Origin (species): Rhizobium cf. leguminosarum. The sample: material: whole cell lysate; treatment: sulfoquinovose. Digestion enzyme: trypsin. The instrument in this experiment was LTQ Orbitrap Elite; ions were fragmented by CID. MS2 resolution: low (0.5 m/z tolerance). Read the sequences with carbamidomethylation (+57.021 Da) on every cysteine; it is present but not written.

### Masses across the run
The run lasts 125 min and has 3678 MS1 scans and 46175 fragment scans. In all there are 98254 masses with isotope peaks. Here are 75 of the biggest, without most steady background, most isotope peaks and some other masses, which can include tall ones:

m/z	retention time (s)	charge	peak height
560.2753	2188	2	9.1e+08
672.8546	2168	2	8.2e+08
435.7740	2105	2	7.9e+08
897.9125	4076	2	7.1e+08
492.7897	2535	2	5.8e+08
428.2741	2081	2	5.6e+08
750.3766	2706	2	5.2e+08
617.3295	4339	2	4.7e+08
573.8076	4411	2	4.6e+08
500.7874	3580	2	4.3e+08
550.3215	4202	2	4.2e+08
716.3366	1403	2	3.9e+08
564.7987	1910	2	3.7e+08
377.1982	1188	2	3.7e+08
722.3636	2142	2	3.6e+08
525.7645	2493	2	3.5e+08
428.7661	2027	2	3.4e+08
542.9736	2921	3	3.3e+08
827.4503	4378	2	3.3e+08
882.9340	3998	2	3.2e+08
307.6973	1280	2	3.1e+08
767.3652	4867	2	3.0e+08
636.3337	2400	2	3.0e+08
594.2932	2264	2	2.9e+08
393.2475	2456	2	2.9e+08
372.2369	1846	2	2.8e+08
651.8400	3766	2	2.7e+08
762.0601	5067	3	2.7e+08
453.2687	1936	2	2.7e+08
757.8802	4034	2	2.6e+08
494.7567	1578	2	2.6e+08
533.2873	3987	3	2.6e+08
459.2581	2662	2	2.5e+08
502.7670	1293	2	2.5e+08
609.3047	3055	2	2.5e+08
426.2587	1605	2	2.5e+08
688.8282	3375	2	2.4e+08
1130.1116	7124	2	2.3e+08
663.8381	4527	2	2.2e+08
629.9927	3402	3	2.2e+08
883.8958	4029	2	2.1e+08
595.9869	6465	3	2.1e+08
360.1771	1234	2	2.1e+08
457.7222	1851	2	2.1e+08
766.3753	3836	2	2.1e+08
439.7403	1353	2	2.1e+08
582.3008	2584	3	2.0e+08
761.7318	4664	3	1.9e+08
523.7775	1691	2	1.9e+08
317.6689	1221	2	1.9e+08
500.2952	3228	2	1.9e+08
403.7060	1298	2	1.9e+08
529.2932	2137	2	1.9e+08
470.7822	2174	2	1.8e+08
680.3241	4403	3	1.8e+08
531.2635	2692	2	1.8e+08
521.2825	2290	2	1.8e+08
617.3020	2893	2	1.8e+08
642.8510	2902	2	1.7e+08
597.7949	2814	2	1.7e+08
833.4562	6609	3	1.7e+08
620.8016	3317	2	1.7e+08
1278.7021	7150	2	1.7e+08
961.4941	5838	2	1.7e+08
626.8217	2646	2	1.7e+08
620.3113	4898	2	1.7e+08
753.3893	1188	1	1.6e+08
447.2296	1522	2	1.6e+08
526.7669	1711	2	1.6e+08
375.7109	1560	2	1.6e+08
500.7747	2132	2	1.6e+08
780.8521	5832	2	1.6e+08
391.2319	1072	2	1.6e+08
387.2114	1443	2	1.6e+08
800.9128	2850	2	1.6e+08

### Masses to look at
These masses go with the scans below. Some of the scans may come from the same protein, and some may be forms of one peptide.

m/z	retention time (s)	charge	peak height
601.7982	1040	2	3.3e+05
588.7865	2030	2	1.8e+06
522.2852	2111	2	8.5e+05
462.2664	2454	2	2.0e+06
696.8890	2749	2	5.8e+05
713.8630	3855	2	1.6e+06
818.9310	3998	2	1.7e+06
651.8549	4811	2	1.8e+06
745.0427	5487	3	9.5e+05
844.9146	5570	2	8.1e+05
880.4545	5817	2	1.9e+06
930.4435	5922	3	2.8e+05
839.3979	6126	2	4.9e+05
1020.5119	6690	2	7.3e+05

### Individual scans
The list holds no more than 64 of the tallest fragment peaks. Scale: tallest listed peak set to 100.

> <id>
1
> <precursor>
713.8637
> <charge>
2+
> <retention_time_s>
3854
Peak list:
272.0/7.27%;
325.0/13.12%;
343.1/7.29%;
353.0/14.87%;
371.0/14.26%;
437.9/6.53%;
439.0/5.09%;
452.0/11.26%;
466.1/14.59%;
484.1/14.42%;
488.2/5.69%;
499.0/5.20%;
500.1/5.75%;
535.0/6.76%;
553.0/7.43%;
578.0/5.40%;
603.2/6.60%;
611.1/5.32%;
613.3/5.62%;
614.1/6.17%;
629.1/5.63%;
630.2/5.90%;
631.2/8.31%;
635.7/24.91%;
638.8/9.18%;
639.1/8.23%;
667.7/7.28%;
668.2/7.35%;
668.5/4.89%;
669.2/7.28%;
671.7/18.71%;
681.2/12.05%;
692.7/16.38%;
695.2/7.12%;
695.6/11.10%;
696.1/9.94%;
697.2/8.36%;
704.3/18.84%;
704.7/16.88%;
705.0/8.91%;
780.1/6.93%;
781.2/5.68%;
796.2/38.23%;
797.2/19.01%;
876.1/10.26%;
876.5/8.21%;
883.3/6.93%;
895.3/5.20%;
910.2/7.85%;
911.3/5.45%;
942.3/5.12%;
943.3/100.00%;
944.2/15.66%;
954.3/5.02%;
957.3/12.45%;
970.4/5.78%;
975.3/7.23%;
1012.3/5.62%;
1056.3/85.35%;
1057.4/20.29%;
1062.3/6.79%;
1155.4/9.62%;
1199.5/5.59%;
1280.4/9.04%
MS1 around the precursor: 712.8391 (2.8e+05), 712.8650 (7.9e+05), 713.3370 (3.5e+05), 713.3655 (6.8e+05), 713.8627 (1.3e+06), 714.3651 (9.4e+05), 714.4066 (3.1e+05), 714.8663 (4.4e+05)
Best match: EAAVIFDQTSFAK
Conf.: confident
Protein: FAD-dependent oxidoreductase (EHI47_04525, A0A444I9C9, Rhizobium leguminosarum)
Fragment assignments:
* 452.0 = y4
* 553.0 = y5
* 681.2 = y6
* 796.2 = y7
* 943.3 = y8
* 1056.3 = y9
* 1155.4 = y10
* 272.0 = b3
* 371.0 = b4
* 484.1 = b5
* 631.2 = b6
* 975.3 = b9
* 1062.3 = b10
* 1280.4 = b12
* 535.0 = y5-H2O
* 353.0 = b4-H2O
* 466.1 = b5-H2O
* 613.3 = b6-H2O
* 957.3 = b9-H2O
* 343.1 = a4
* 603.2 = a6
* 704.7 = prec-H2O++
* 797.2 = y7 13C
* 944.2 = y8 13C
* 1057.4 = y9 13C

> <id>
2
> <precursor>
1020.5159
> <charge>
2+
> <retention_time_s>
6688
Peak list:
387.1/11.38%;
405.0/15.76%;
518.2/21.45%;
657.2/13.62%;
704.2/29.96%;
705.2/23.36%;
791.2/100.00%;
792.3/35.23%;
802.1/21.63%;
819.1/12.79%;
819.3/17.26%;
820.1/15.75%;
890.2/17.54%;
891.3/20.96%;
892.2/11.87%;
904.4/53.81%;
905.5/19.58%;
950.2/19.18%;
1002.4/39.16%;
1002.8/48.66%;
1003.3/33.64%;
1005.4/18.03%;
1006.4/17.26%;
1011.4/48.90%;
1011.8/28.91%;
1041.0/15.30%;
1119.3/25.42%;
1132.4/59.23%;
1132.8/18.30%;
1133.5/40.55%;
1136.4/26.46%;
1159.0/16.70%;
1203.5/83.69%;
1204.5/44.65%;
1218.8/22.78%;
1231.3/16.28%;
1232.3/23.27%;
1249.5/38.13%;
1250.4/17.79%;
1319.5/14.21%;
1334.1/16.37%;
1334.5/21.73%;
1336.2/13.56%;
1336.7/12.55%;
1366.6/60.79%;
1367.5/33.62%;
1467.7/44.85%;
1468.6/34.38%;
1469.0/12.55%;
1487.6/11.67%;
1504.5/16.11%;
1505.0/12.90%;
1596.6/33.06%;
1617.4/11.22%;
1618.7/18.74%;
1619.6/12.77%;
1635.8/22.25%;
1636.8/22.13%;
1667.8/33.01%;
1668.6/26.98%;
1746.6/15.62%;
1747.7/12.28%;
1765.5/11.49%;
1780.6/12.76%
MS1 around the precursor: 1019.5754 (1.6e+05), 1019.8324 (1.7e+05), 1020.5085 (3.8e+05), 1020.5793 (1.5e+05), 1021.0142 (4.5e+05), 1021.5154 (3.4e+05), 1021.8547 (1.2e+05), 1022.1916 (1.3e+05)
Best match: QMIAETYADLLSSVIEEK
Conf.: confident
Protein: Lipopolysaccharide export system permease protein (GGI64_001110, A0A7Z0DVF5, Rhizobium leguminosarum)
Fragment assignments:
* 405.0 = y3
* 518.2 = y4
* 704.2 = y6
* 791.2 = y7
* 904.4 = y8
* 1132.4 = y10
* 1203.5 = y11
* 1366.6 = y12
* 1467.7 = y13
* 1596.6 = y14
* 1667.8 = y15
* 1780.6 = y16
* 1136.4 = b10
* 1249.5 = b11
* 1635.8 = b15
* 387.1 = y3-H2O
* 657.2 = b6-NH3
* 819.3 = b7-H2O
* 890.2 = b8-H2O
* 891.3 = b8-NH3
* 1119.3 = b10-NH3
* 1319.5 = b12-NH3
* 1618.7 = b15-NH3
* 1746.6 = b16-H2O
* 1011.4 = prec-H2O++
* 792.3 = y7 13C
* 892.2 = b8-NH3 13C
* 905.5 = y8 13C
* 1204.5 = y11 13C
* 1250.4 = b11 13C
* 1367.5 = y12 13C
* 1468.6 = y13 13C
* 1619.6 = b15-NH3 13C
* 1636.8 = b15 13C
* 1668.6 = y15 13C

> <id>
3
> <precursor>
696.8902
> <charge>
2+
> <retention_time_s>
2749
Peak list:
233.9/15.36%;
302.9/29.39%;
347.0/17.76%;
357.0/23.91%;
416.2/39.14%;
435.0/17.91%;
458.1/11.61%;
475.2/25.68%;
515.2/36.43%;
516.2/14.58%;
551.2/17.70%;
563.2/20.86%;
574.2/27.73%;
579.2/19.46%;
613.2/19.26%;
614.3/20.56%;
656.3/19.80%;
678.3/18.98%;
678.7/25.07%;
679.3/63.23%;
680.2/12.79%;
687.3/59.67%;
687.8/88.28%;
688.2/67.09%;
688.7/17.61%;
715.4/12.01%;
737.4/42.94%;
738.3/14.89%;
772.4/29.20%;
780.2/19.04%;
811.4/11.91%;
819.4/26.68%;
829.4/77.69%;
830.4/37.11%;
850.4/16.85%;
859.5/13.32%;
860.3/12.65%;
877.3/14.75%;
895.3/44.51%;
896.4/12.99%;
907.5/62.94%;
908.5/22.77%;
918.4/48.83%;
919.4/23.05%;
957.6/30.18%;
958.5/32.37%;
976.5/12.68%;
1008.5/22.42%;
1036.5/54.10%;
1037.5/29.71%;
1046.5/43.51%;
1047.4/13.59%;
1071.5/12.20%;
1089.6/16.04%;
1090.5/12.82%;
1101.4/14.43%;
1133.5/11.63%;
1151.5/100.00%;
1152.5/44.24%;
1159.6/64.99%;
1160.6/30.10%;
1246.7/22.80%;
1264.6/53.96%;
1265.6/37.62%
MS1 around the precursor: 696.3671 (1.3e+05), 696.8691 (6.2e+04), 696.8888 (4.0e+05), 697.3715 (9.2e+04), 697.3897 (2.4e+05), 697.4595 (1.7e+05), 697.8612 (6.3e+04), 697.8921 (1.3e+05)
Best match: KLDEGLYVQISK
Conf.: confident
Protein: Lipopolysaccharide export system permease protein (GGI64_001110, A0A7Z0DVF5, Rhizobium leguminosarum)
Fragment assignments:
* 347.0 = y3
* 475.2 = y4
* 574.2 = y5
* 737.4 = y6
* 850.4 = y7
* 907.5 = y8
* 1036.5 = y9
* 1151.5 = y10
* 1264.6 = y11
* 357.0 = b3
* 656.3 = b6
* 819.4 = b7
* 918.4 = b8
* 1046.5 = b9
* 1159.6 = b10
* 1246.7 = b11
* 1133.5 = y10-H2O
* 515.2 = a5
* 687.8 = prec-H2O++
* 738.3 = y6 13C
* 908.5 = y8 13C
* 919.4 = b8 13C
* 1037.5 = y9 13C
* 1047.4 = b9 13C
* 1152.5 = y10 13C
* 1160.6 = b10 13C
* 1265.6 = y11 13C

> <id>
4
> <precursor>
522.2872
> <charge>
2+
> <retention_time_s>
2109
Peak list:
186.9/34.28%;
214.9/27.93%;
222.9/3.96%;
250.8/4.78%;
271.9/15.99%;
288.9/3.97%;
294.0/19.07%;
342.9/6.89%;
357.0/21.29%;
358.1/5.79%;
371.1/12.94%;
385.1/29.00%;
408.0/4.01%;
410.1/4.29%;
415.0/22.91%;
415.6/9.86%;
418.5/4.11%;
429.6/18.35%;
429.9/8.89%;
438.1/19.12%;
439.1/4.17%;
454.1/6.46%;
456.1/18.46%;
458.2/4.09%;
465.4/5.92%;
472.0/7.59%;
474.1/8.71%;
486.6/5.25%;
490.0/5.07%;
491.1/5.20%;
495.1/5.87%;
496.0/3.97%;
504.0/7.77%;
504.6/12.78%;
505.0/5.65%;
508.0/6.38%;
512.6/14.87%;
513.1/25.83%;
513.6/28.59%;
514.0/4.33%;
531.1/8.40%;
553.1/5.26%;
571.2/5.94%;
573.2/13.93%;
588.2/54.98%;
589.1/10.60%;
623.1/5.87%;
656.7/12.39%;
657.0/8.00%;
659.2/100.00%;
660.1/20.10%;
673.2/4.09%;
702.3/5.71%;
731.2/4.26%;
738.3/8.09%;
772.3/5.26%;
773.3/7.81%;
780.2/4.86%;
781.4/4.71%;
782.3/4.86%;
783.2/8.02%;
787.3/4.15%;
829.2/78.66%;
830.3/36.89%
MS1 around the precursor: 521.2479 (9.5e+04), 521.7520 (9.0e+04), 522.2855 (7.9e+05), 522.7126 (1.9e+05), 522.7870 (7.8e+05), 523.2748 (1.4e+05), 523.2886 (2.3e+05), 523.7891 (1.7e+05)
Best match: TIGIAGCPVR
Conf.: confident
Protein: FAD-dependent oxidoreductase (EHI47_04525, A0A444I9C9, Rhizobium leguminosarum)
Fragment assignments:
* 371.1 = y3
* 531.1 = y4
* 588.2 = y5
* 659.2 = y6
* 772.3 = y7
* 829.2 = y8
* 415.0 = y8++
* 214.9 = b2
* 271.9 = b3
* 385.1 = b4
* 456.1 = b5
* 673.2 = b7
* 571.2 = y5-NH3
* 438.1 = b5-H2O
* 495.1 = b6-H2O
* 186.9 = a2
* 357.0 = a4
* 439.1 = b5-H2O 13C
* 589.1 = y5 13C
* 660.1 = y6 13C
* 830.3 = y8 13C

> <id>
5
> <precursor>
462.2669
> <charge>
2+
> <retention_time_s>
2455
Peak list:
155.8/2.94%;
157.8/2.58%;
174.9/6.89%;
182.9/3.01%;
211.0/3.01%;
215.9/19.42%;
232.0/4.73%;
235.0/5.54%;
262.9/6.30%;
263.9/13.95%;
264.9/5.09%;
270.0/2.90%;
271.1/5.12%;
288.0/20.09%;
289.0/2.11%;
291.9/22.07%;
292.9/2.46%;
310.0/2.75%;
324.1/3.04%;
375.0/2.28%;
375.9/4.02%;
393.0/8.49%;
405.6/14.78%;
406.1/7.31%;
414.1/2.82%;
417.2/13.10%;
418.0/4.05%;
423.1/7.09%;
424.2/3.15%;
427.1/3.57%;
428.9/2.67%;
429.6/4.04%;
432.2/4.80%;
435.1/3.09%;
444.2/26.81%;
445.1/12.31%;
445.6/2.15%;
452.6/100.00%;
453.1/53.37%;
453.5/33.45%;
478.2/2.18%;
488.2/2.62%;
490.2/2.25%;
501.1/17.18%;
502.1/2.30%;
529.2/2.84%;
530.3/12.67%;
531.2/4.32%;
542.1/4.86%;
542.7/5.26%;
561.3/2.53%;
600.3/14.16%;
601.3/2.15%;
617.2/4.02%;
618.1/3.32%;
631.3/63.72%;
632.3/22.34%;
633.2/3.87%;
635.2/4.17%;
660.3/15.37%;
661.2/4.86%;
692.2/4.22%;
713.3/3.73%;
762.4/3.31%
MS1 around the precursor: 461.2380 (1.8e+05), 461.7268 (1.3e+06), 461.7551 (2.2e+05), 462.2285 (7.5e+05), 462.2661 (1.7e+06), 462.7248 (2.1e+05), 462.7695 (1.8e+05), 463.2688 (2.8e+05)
Best match: LPIVGPDGR
Conf.: confident
Protein: Divergent polysaccharide deacetylase family protein (A4U53_27000, A0A179BJF8, Rhizobium leguminosarum)
Fragment assignments:
* 174.9 = y1
* 232.0 = y2
* 444.2 = y4
* 501.1 = y5
* 600.3 = y6
* 713.3 = y7
* 405.6 = y8++
* 211.0 = b2
* 324.1 = b3
* 423.1 = b4
* 692.2 = b7
* 427.1 = y4-NH3
* 453.1 = prec-H2O++
* 502.1 = y5 13C
* 601.3 = y6 13C

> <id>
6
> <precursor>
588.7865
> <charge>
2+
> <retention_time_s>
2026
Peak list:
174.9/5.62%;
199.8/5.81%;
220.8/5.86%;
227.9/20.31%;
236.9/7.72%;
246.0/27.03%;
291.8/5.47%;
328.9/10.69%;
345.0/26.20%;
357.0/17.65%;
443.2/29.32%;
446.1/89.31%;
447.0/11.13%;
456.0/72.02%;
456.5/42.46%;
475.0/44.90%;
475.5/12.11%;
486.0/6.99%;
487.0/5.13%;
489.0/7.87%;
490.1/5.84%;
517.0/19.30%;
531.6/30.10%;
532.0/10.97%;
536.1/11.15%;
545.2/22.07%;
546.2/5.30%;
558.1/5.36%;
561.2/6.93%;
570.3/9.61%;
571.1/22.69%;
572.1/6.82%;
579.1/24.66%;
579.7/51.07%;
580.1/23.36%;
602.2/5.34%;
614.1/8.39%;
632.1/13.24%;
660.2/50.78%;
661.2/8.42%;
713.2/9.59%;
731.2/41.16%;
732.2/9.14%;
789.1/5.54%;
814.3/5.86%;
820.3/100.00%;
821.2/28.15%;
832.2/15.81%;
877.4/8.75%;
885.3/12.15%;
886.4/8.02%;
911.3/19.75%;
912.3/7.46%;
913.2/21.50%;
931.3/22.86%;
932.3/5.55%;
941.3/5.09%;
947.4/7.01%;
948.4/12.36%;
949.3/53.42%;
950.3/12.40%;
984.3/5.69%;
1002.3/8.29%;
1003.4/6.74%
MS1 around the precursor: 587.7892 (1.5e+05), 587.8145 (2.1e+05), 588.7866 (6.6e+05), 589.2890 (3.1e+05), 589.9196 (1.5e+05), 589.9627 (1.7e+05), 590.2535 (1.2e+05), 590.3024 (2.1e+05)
Best match: GGIECDVTVAR
Conf.: confident
Protein: FAD-dependent oxidoreductase (EHI47_04525, A0A444I9C9, Rhizobium leguminosarum)
Fragment assignments:
* 174.9 = y1
* 246.0 = y2
* 345.0 = y3
* 446.1 = y4
* 545.2 = y5
* 660.2 = y6
* 820.3 = y7
* 949.3 = y8
* 475.0 = y8++
* 531.6 = y9++
* 357.0 = b4
* 517.0 = b5
* 632.1 = b6
* 731.2 = b7
* 832.2 = b8
* 931.3 = b9
* 1002.3 = b10
* 614.1 = b6-H2O
* 713.2 = b7-H2O
* 814.3 = b8-H2O
* 913.2 = b9-H2O
* 984.3 = b10-H2O
* 489.0 = a5
* 579.7 = prec-H2O++
* 447.0 = y4 13C
* 546.2 = y5 13C
* 661.2 = y6 13C
* 732.2 = b7 13C
* 821.2 = y7 13C
* 950.3 = y8 13C
* 1003.4 = b10 13C

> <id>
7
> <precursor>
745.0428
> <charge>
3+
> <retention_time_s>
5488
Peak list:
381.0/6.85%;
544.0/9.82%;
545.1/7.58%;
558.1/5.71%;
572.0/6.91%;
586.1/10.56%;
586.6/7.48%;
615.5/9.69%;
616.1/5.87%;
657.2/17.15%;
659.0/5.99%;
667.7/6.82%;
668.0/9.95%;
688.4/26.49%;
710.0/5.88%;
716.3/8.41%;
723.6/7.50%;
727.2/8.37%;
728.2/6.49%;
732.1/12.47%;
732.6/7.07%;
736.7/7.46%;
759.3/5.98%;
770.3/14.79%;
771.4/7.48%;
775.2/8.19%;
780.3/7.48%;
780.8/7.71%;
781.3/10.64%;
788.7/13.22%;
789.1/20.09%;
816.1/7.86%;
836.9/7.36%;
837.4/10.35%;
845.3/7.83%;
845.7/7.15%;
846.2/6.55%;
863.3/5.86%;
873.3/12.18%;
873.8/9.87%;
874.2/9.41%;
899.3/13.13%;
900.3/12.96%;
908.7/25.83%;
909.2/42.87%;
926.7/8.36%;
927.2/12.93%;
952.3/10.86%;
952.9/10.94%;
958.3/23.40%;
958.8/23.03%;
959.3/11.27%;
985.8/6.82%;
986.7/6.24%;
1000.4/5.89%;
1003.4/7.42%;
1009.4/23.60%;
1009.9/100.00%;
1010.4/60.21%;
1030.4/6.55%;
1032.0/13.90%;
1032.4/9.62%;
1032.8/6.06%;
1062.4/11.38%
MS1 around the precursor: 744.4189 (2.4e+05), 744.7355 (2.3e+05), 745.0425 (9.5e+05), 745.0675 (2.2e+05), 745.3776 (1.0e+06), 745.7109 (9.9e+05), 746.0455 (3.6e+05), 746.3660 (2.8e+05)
Best match: GLFVADERDPAYELIYYAK
Conf.: confident
Protein: Lipopolysaccharide export system permease protein (GGI64_001110, A0A7Z0DVF5, Rhizobium leguminosarum)
Fragment assignments:
* 381.0 = y3
* 544.0 = y4
* 657.2 = y5
* 770.3 = y6
* 899.3 = y7
* 1062.4 = y8
* 615.5 = y10++
* 873.3 = y14++
* 909.2 = y15++
* 958.3 = y16++
* 1032.0 = y17++
* 688.4 = y17+++
* 1003.4 = b9
* 586.1 = b11++
* 667.7 = b12++
* 788.7 = b14++
* 845.3 = b15++
* 926.7 = b16++
* 732.1 = b7 or b13++
* 771.4 = y6 13C

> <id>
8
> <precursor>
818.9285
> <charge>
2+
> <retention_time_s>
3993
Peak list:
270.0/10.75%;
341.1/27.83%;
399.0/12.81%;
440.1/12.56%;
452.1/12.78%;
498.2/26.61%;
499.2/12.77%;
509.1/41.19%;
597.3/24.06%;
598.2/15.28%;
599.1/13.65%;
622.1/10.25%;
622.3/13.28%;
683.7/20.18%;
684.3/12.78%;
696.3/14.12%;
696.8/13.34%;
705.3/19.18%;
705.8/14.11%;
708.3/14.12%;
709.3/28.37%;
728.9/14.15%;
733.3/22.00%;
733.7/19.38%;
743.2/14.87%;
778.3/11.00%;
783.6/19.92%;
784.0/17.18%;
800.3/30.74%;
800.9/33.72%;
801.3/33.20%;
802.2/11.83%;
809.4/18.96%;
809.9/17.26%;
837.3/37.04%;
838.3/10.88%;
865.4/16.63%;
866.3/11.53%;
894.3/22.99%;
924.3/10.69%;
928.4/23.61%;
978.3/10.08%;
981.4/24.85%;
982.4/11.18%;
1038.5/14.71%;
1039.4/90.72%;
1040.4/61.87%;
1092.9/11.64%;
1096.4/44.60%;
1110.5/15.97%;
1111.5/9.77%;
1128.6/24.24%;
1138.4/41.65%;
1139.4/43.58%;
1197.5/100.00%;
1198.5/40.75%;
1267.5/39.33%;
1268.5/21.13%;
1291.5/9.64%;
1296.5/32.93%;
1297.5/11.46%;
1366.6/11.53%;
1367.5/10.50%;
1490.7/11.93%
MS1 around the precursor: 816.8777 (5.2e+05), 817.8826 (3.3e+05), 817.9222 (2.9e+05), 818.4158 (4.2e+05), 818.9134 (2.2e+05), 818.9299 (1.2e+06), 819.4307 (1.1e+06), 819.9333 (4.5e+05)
Best match: INLVTDSGQSIGSFAK
Conf.: confident
Protein: Lipopolysaccharide export system permease protein (GGI64_001110, A0A7Z0DVF5, Rhizobium leguminosarum)
Fragment assignments:
* 452.1 = y4
* 509.1 = y5
* 622.3 = y6
* 709.3 = y7
* 837.3 = y8
* 894.3 = y9
* 981.4 = y10
* 1096.4 = y11
* 1197.5 = y12
* 1296.5 = y13
* 705.3 = y14++
* 341.1 = b3
* 440.1 = b4
* 743.2 = b7
* 800.3 = b8
* 928.4 = b9
* 1128.6 = b11
* 1490.7 = b15
* 1110.5 = b11-H2O
* 809.9 = prec-H2O++
* 838.3 = y8 13C
* 982.4 = y10 13C
* 1198.5 = y12 13C
* 1297.5 = y13 13C

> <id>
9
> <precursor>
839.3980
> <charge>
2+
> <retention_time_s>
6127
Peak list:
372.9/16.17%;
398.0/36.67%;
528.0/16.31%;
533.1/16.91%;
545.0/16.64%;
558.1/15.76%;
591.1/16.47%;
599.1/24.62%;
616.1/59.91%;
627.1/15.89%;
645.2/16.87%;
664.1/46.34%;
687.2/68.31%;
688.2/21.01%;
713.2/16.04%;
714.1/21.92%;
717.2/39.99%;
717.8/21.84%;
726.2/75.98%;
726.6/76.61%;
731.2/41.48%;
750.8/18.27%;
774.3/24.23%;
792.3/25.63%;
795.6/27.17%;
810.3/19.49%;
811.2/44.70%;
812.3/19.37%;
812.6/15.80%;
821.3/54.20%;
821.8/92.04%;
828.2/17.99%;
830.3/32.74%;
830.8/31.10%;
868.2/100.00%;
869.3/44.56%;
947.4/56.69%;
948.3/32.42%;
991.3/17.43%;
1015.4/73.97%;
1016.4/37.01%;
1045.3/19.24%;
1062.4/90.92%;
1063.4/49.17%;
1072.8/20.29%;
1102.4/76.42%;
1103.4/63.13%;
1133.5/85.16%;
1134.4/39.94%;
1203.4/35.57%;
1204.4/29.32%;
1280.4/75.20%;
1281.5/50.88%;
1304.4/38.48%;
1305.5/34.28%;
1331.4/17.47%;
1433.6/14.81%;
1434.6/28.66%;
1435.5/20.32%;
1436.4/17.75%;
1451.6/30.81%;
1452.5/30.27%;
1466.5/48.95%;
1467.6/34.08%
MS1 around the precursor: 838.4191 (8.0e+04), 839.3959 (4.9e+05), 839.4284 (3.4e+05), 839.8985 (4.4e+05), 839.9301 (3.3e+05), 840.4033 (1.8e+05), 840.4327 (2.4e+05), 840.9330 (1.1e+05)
Best match: PNWFADLFANEEPK
Conf.: confident
Protein: FAD-dependent oxidoreductase (EHI47_04525, A0A444I9C9, Rhizobium leguminosarum)
Fragment assignments:
* 372.9 = y3
* 687.2 = y6
* 947.4 = y8
* 1062.4 = y9
* 1133.5 = y10
* 1280.4 = y11
* 1466.5 = y12
* 398.0 = b3
* 545.0 = b4
* 731.2 = b6
* 991.3 = b8
* 1434.6 = b12
* 558.1 = y10-H2O++
* 528.0 = b4-NH3
* 713.2 = b6-H2O
* 714.1 = b6-NH3
* 599.1 = b5-NH3 or y5-NH3
* 616.1 = y5 or b5
* 1045.3 = b9-NH3 or y9-NH3
* 830.3 = prec-H2O++
* 688.2 = y6 13C
* 948.3 = y8 13C
* 1063.4 = y9 13C
* 1134.4 = y10 13C
* 1281.5 = y11 13C
* 1435.5 = b12 13C
* 1467.6 = y12 13C

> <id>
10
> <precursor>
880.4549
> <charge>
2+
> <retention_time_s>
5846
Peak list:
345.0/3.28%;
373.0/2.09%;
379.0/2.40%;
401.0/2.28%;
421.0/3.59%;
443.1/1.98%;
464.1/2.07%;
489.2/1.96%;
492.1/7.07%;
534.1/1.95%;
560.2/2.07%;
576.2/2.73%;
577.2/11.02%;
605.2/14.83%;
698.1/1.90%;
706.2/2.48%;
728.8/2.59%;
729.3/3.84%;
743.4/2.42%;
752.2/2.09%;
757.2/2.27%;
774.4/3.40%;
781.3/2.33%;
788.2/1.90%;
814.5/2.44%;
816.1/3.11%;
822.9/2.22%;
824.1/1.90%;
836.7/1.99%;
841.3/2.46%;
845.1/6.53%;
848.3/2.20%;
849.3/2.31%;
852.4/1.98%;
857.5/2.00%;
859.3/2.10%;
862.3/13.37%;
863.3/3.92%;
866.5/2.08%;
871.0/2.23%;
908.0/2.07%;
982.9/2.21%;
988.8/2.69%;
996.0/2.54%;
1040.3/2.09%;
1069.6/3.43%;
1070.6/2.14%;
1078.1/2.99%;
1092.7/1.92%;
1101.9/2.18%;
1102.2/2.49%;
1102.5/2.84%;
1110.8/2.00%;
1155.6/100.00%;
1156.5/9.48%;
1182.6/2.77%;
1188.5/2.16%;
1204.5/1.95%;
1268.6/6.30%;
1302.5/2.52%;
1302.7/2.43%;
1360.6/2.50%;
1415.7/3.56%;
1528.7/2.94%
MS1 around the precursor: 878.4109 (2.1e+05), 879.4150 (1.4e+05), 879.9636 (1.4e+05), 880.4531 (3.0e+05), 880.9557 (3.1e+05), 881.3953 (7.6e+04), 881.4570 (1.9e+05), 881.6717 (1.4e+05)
Best match: LACFIPEDADAVLLGR
Conf.: confident
Protein: FAD-dependent oxidoreductase (EHI47_04525, A0A444I9C9, Rhizobium leguminosarum)
Fragment assignments:
* 743.4 = y7
* 814.5 = y8
* 1155.6 = y11
* 1268.6 = y12
* 492.1 = b4
* 605.2 = b5
* 1302.5 = b12
* 1528.7 = b14
* 1040.3 = y10-H2O
* 464.1 = a4
* 577.2 = a5
* 1156.5 = y11 13C

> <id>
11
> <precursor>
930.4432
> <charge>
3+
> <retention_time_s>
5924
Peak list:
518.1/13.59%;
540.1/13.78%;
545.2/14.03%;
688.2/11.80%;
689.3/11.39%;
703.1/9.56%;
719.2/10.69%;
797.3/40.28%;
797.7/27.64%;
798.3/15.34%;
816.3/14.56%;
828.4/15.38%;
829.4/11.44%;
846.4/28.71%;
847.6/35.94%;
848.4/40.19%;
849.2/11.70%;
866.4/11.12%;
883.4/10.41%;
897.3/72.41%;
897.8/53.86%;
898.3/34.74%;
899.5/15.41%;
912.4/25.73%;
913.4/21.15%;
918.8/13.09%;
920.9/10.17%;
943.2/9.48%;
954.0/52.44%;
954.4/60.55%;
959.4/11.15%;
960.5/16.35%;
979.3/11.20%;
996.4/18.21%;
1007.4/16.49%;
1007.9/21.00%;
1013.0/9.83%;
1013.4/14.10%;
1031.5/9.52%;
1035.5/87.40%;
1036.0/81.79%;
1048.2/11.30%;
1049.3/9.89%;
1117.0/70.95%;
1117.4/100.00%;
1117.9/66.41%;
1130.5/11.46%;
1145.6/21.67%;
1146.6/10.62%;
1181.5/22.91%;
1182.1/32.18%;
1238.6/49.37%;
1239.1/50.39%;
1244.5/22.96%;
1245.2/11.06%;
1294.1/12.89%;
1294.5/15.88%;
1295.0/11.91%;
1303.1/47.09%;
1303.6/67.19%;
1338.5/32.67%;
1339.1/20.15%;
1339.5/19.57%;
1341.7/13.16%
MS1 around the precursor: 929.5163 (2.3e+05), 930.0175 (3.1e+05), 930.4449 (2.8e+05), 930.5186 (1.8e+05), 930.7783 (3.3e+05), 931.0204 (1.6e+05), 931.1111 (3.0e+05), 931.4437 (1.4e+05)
Best match: IAENEYYLVTGTGFATHDFDWIAR
Conf.: tentative
Other candidates: IAENEYYIVTGTGFATHDFDWIAR (tentative)
Protein: FAD-dependent oxidoreductase (EHI47_04525, A0A444I9C9, Rhizobium leguminosarum)
Fragment assignments under the best match:
* 545.2 = y4
* 797.3 = y14++
* 848.4 = y15++
* 897.3 = y16++
* 954.4 = y17++
* 1035.5 = y18++
* 1117.4 = y19++
* 1181.5 = y20++
* 1238.6 = y21++
* 1303.1 = y22++
* 1338.5 = y23++
* 883.4 = b7
* 996.4 = b8
* 866.4 = b7-NH3 or b16++

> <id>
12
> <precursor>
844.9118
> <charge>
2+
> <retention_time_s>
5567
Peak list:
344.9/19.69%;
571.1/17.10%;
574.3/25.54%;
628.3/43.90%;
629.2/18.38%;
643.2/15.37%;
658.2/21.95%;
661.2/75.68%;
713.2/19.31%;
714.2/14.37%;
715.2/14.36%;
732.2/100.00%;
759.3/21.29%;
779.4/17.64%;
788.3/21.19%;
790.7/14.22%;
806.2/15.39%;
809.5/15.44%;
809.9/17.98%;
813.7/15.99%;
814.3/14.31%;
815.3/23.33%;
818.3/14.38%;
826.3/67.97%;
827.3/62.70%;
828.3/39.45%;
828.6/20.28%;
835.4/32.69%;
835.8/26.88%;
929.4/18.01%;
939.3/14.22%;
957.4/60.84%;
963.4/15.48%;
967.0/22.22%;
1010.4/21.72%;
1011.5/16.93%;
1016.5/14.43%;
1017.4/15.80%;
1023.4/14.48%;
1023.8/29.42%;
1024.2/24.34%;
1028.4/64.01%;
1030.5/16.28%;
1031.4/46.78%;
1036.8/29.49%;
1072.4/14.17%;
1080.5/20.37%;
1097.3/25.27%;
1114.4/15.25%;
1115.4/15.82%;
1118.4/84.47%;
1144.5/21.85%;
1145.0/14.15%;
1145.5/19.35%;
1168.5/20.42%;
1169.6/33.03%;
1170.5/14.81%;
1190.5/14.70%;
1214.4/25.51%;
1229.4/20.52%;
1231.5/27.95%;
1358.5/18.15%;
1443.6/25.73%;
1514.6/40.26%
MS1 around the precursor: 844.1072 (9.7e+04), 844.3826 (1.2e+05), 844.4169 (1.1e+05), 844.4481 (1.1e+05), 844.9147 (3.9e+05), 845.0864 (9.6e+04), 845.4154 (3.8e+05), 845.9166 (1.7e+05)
Best match: DAEAALSWIASNDVAR
Conf.: confident
Protein: FAD-dependent oxidoreductase (EHI47_04525, A0A444I9C9, Rhizobium leguminosarum)
Fragment assignments:
* 574.3 = y5
* 661.2 = y6
* 732.2 = y7
* 1031.4 = y9
* 1118.4 = y10
* 1231.5 = y11
* 571.1 = b6
* 658.2 = b7
* 957.4 = b9
* 1028.4 = b10
* 1115.4 = b11
* 1229.4 = b12
* 1443.6 = b14
* 1514.6 = b15
* 643.2 = y6-H2O
* 826.3 = b8-H2O
* 939.3 = b9-H2O
* 1010.4 = b10-H2O
* 929.4 = a9
* 835.4 = prec-H2O++
* 1011.5 = b10-H2O 13C

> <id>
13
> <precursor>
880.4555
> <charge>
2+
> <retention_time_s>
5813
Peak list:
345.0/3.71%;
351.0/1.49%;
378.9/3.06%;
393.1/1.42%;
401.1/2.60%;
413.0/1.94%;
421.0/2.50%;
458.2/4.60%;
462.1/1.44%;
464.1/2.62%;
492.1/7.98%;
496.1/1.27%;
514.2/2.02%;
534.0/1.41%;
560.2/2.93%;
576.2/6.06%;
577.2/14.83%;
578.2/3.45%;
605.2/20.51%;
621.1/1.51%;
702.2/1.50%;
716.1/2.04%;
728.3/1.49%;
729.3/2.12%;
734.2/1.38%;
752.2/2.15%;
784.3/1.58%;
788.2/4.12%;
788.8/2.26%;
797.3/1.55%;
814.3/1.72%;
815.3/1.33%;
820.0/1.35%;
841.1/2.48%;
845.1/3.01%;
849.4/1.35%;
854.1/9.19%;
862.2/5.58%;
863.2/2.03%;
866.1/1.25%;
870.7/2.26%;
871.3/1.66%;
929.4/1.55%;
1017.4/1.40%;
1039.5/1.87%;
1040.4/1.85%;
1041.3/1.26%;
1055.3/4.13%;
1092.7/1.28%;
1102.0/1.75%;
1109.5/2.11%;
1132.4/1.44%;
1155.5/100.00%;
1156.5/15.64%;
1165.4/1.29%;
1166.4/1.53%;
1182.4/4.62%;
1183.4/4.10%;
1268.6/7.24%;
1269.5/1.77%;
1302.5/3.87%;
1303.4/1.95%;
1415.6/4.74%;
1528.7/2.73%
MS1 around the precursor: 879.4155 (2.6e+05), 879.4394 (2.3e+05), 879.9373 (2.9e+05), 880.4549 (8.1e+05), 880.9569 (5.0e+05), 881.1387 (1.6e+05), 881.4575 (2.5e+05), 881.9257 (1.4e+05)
Same precursor as scan 10. The peaks in common include scan 10's b4, b5, b12, b14, y11 and y12.
Best match: LACFIPEDADAVLLGR
Conf.: confident
Protein: FAD-dependent oxidoreductase (EHI47_04525, A0A444I9C9, Rhizobium leguminosarum)
Fragment assignments:
* 458.2 = y4
* 1155.5 = y11
* 1268.6 = y12
* 788.2 = y14++
* 492.1 = b4
* 605.2 = b5
* 1017.4 = b9
* 1132.4 = b10
* 1302.5 = b12
* 1528.7 = b14
* 464.1 = a4
* 577.2 = a5
* 1156.5 = y11 13C
* 1269.5 = y12 13C
* 1303.4 = b12 13C

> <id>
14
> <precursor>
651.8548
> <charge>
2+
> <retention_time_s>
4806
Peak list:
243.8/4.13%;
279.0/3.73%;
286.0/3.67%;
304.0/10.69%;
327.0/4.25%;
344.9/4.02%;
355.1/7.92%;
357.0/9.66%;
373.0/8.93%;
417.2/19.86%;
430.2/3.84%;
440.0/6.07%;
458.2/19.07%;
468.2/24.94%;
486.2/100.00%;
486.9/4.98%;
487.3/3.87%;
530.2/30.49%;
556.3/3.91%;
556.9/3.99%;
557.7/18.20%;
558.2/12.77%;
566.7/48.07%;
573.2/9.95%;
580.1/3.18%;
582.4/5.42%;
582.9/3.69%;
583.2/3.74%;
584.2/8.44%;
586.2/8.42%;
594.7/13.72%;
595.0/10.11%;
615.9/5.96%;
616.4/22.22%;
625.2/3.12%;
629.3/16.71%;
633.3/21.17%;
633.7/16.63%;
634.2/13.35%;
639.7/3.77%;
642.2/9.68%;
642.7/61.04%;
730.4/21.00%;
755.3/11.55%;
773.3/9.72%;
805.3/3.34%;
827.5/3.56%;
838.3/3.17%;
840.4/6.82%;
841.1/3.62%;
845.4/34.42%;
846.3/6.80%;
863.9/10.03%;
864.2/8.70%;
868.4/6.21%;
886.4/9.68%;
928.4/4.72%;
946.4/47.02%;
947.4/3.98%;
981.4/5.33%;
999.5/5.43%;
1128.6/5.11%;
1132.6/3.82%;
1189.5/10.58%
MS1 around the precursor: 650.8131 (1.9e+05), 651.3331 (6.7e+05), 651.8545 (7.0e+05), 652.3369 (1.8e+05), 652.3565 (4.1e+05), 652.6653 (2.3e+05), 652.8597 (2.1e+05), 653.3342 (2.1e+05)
Best match: LGWTDTVLLER
Conf.: confident
Protein: FAD-dependent oxidoreductase (EHI47_04525, A0A444I9C9, Rhizobium leguminosarum)
Fragment assignments:
* 304.0 = y2
* 417.2 = y3
* 530.2 = y4
* 629.3 = y5
* 730.4 = y6
* 845.4 = y7
* 946.4 = y8
* 1132.6 = y9
* 566.7 = y9++
* 1189.5 = y10
* 357.0 = b3
* 458.2 = b4
* 573.2 = b5
* 773.3 = b7
* 886.4 = b8
* 999.5 = b9
* 1128.6 = b10
* 286.0 = y2-H2O
* 827.5 = y7-H2O
* 928.4 = y8-H2O
* 557.7 = y9-H2O++
* 586.2 = y10-H2O++
* 755.3 = b7-H2O
* 868.4 = b8-H2O
* 981.4 = b9-H2O
* 430.2 = a4
* 642.7 = prec-H2O++
* 846.3 = y7 13C
* 947.4 = y8 13C

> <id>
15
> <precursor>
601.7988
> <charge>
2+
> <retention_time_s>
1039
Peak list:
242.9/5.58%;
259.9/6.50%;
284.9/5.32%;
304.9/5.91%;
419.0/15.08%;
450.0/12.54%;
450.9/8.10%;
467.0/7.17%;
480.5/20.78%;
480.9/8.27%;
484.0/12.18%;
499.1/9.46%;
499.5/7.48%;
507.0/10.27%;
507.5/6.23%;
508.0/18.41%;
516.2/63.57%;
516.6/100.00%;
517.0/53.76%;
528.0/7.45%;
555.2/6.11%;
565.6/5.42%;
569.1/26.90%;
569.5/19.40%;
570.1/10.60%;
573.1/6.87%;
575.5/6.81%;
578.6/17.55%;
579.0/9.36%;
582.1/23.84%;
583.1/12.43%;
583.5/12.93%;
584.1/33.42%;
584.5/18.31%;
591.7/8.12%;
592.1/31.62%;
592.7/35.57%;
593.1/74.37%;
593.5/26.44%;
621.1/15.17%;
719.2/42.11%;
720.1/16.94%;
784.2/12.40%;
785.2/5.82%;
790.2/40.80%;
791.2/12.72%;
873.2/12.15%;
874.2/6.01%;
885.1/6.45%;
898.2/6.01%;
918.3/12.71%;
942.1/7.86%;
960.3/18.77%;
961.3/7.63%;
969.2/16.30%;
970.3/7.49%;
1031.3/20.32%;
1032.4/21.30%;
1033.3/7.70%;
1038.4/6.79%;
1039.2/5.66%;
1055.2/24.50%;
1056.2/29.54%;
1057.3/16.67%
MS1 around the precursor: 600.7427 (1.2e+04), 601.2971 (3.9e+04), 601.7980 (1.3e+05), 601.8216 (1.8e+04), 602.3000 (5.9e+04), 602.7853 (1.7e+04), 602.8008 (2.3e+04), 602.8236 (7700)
Best match: GLNQAHYNASK
Conf.: confident
Protein: NAD(P)-dependent dehydrogenase (Short-subunit alcohol dehydrogenase family) (GGE66_003892, A0A7W9ZU64, Rhizobium leguminosarum)
Fragment assignments:
* 304.9 = y3
* 419.0 = y4
* 582.1 = y5
* 719.2 = y6
* 790.2 = y7
* 918.3 = y8
* 1032.4 = y9
* 516.6 = y9++
* 573.1 = y10++
* 284.9 = b3
* 484.0 = b5
* 621.1 = b6
* 784.2 = b7
* 898.2 = b8
* 969.2 = b9
* 1056.2 = b10
* 507.5 = y9-H2O++
* 467.0 = b5-NH3
* 1038.4 = b10-H2O
* 593.1 = prec-H2O++
* 720.1 = y6 13C
* 785.2 = b7 13C
* 791.2 = y7 13C
* 970.3 = b9 13C
* 1033.3 = y9 13C
* 1057.3 = b10 13C

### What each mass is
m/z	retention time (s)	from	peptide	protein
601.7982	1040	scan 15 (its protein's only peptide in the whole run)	GLNQAHYNASK	NAD(P)-dependent dehydrogenase (Short-subunit alcohol dehydrogenase family) (A0A7W9ZU64) (rests on one peptide)
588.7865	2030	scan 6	GGIECDVTVAR	FAD-dependent oxidoreductase (A0A444I9C9)
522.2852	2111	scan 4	TIGIAGCPVR	FAD-dependent oxidoreductase (A0A444I9C9)
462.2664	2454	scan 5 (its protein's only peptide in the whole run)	LPIVGPDGR	Divergent polysaccharide deacetylase family protein (A0A179BJF8) (rests on one peptide)
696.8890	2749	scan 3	KLDEGLYVQISK	Lipopolysaccharide export system permease protein (A0A7Z0DVF5)
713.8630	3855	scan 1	EAAVIFDQTSFAK	FAD-dependent oxidoreductase (A0A444I9C9)
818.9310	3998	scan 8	INLVTDSGQSIGSFAK	Lipopolysaccharide export system permease protein (A0A7Z0DVF5)
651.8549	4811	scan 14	LGWTDTVLLER	FAD-dependent oxidoreductase (A0A444I9C9)
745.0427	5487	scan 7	GLFVADERDPAYELIYYAK	Lipopolysaccharide export system permease protein (A0A7Z0DVF5)
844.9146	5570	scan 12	DAEAALSWIASNDVAR	FAD-dependent oxidoreductase (A0A444I9C9)
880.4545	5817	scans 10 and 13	LACFIPEDADAVLLGR	FAD-dependent oxidoreductase (A0A444I9C9)
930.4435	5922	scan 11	IAENEYYLVTGTGFATHDFDWIAR (I or L uncertain)	FAD-dependent oxidoreductase (A0A444I9C9)
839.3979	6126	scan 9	PNWFADLFANEEPK	FAD-dependent oxidoreductase (A0A444I9C9)
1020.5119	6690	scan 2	QMIAETYADLLSSVIEEK	Lipopolysaccharide export system permease protein (A0A7Z0DVF5)

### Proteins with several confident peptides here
- Scans 1, 4, 6, 9, 10, 11, 12, 13 and 14: 8 peptides of FAD-dependent oxidoreductase (EHI47_04525, A0A444I9C9, Rhizobium leguminosarum). These scans cover residues 30-40, 445-458, 481-493, 500-515, 530-564, 615-624 and 726-741 of its 816 residues.
- Scans 2, 3, 7 and 8: 4 peptides of Lipopolysaccharide export system permease protein (GGI64_001110, A0A7Z0DVF5, Rhizobium leguminosarum). These scans cover residues 36-51, 131-148, 152-163 and 172-190 of its 393 residues.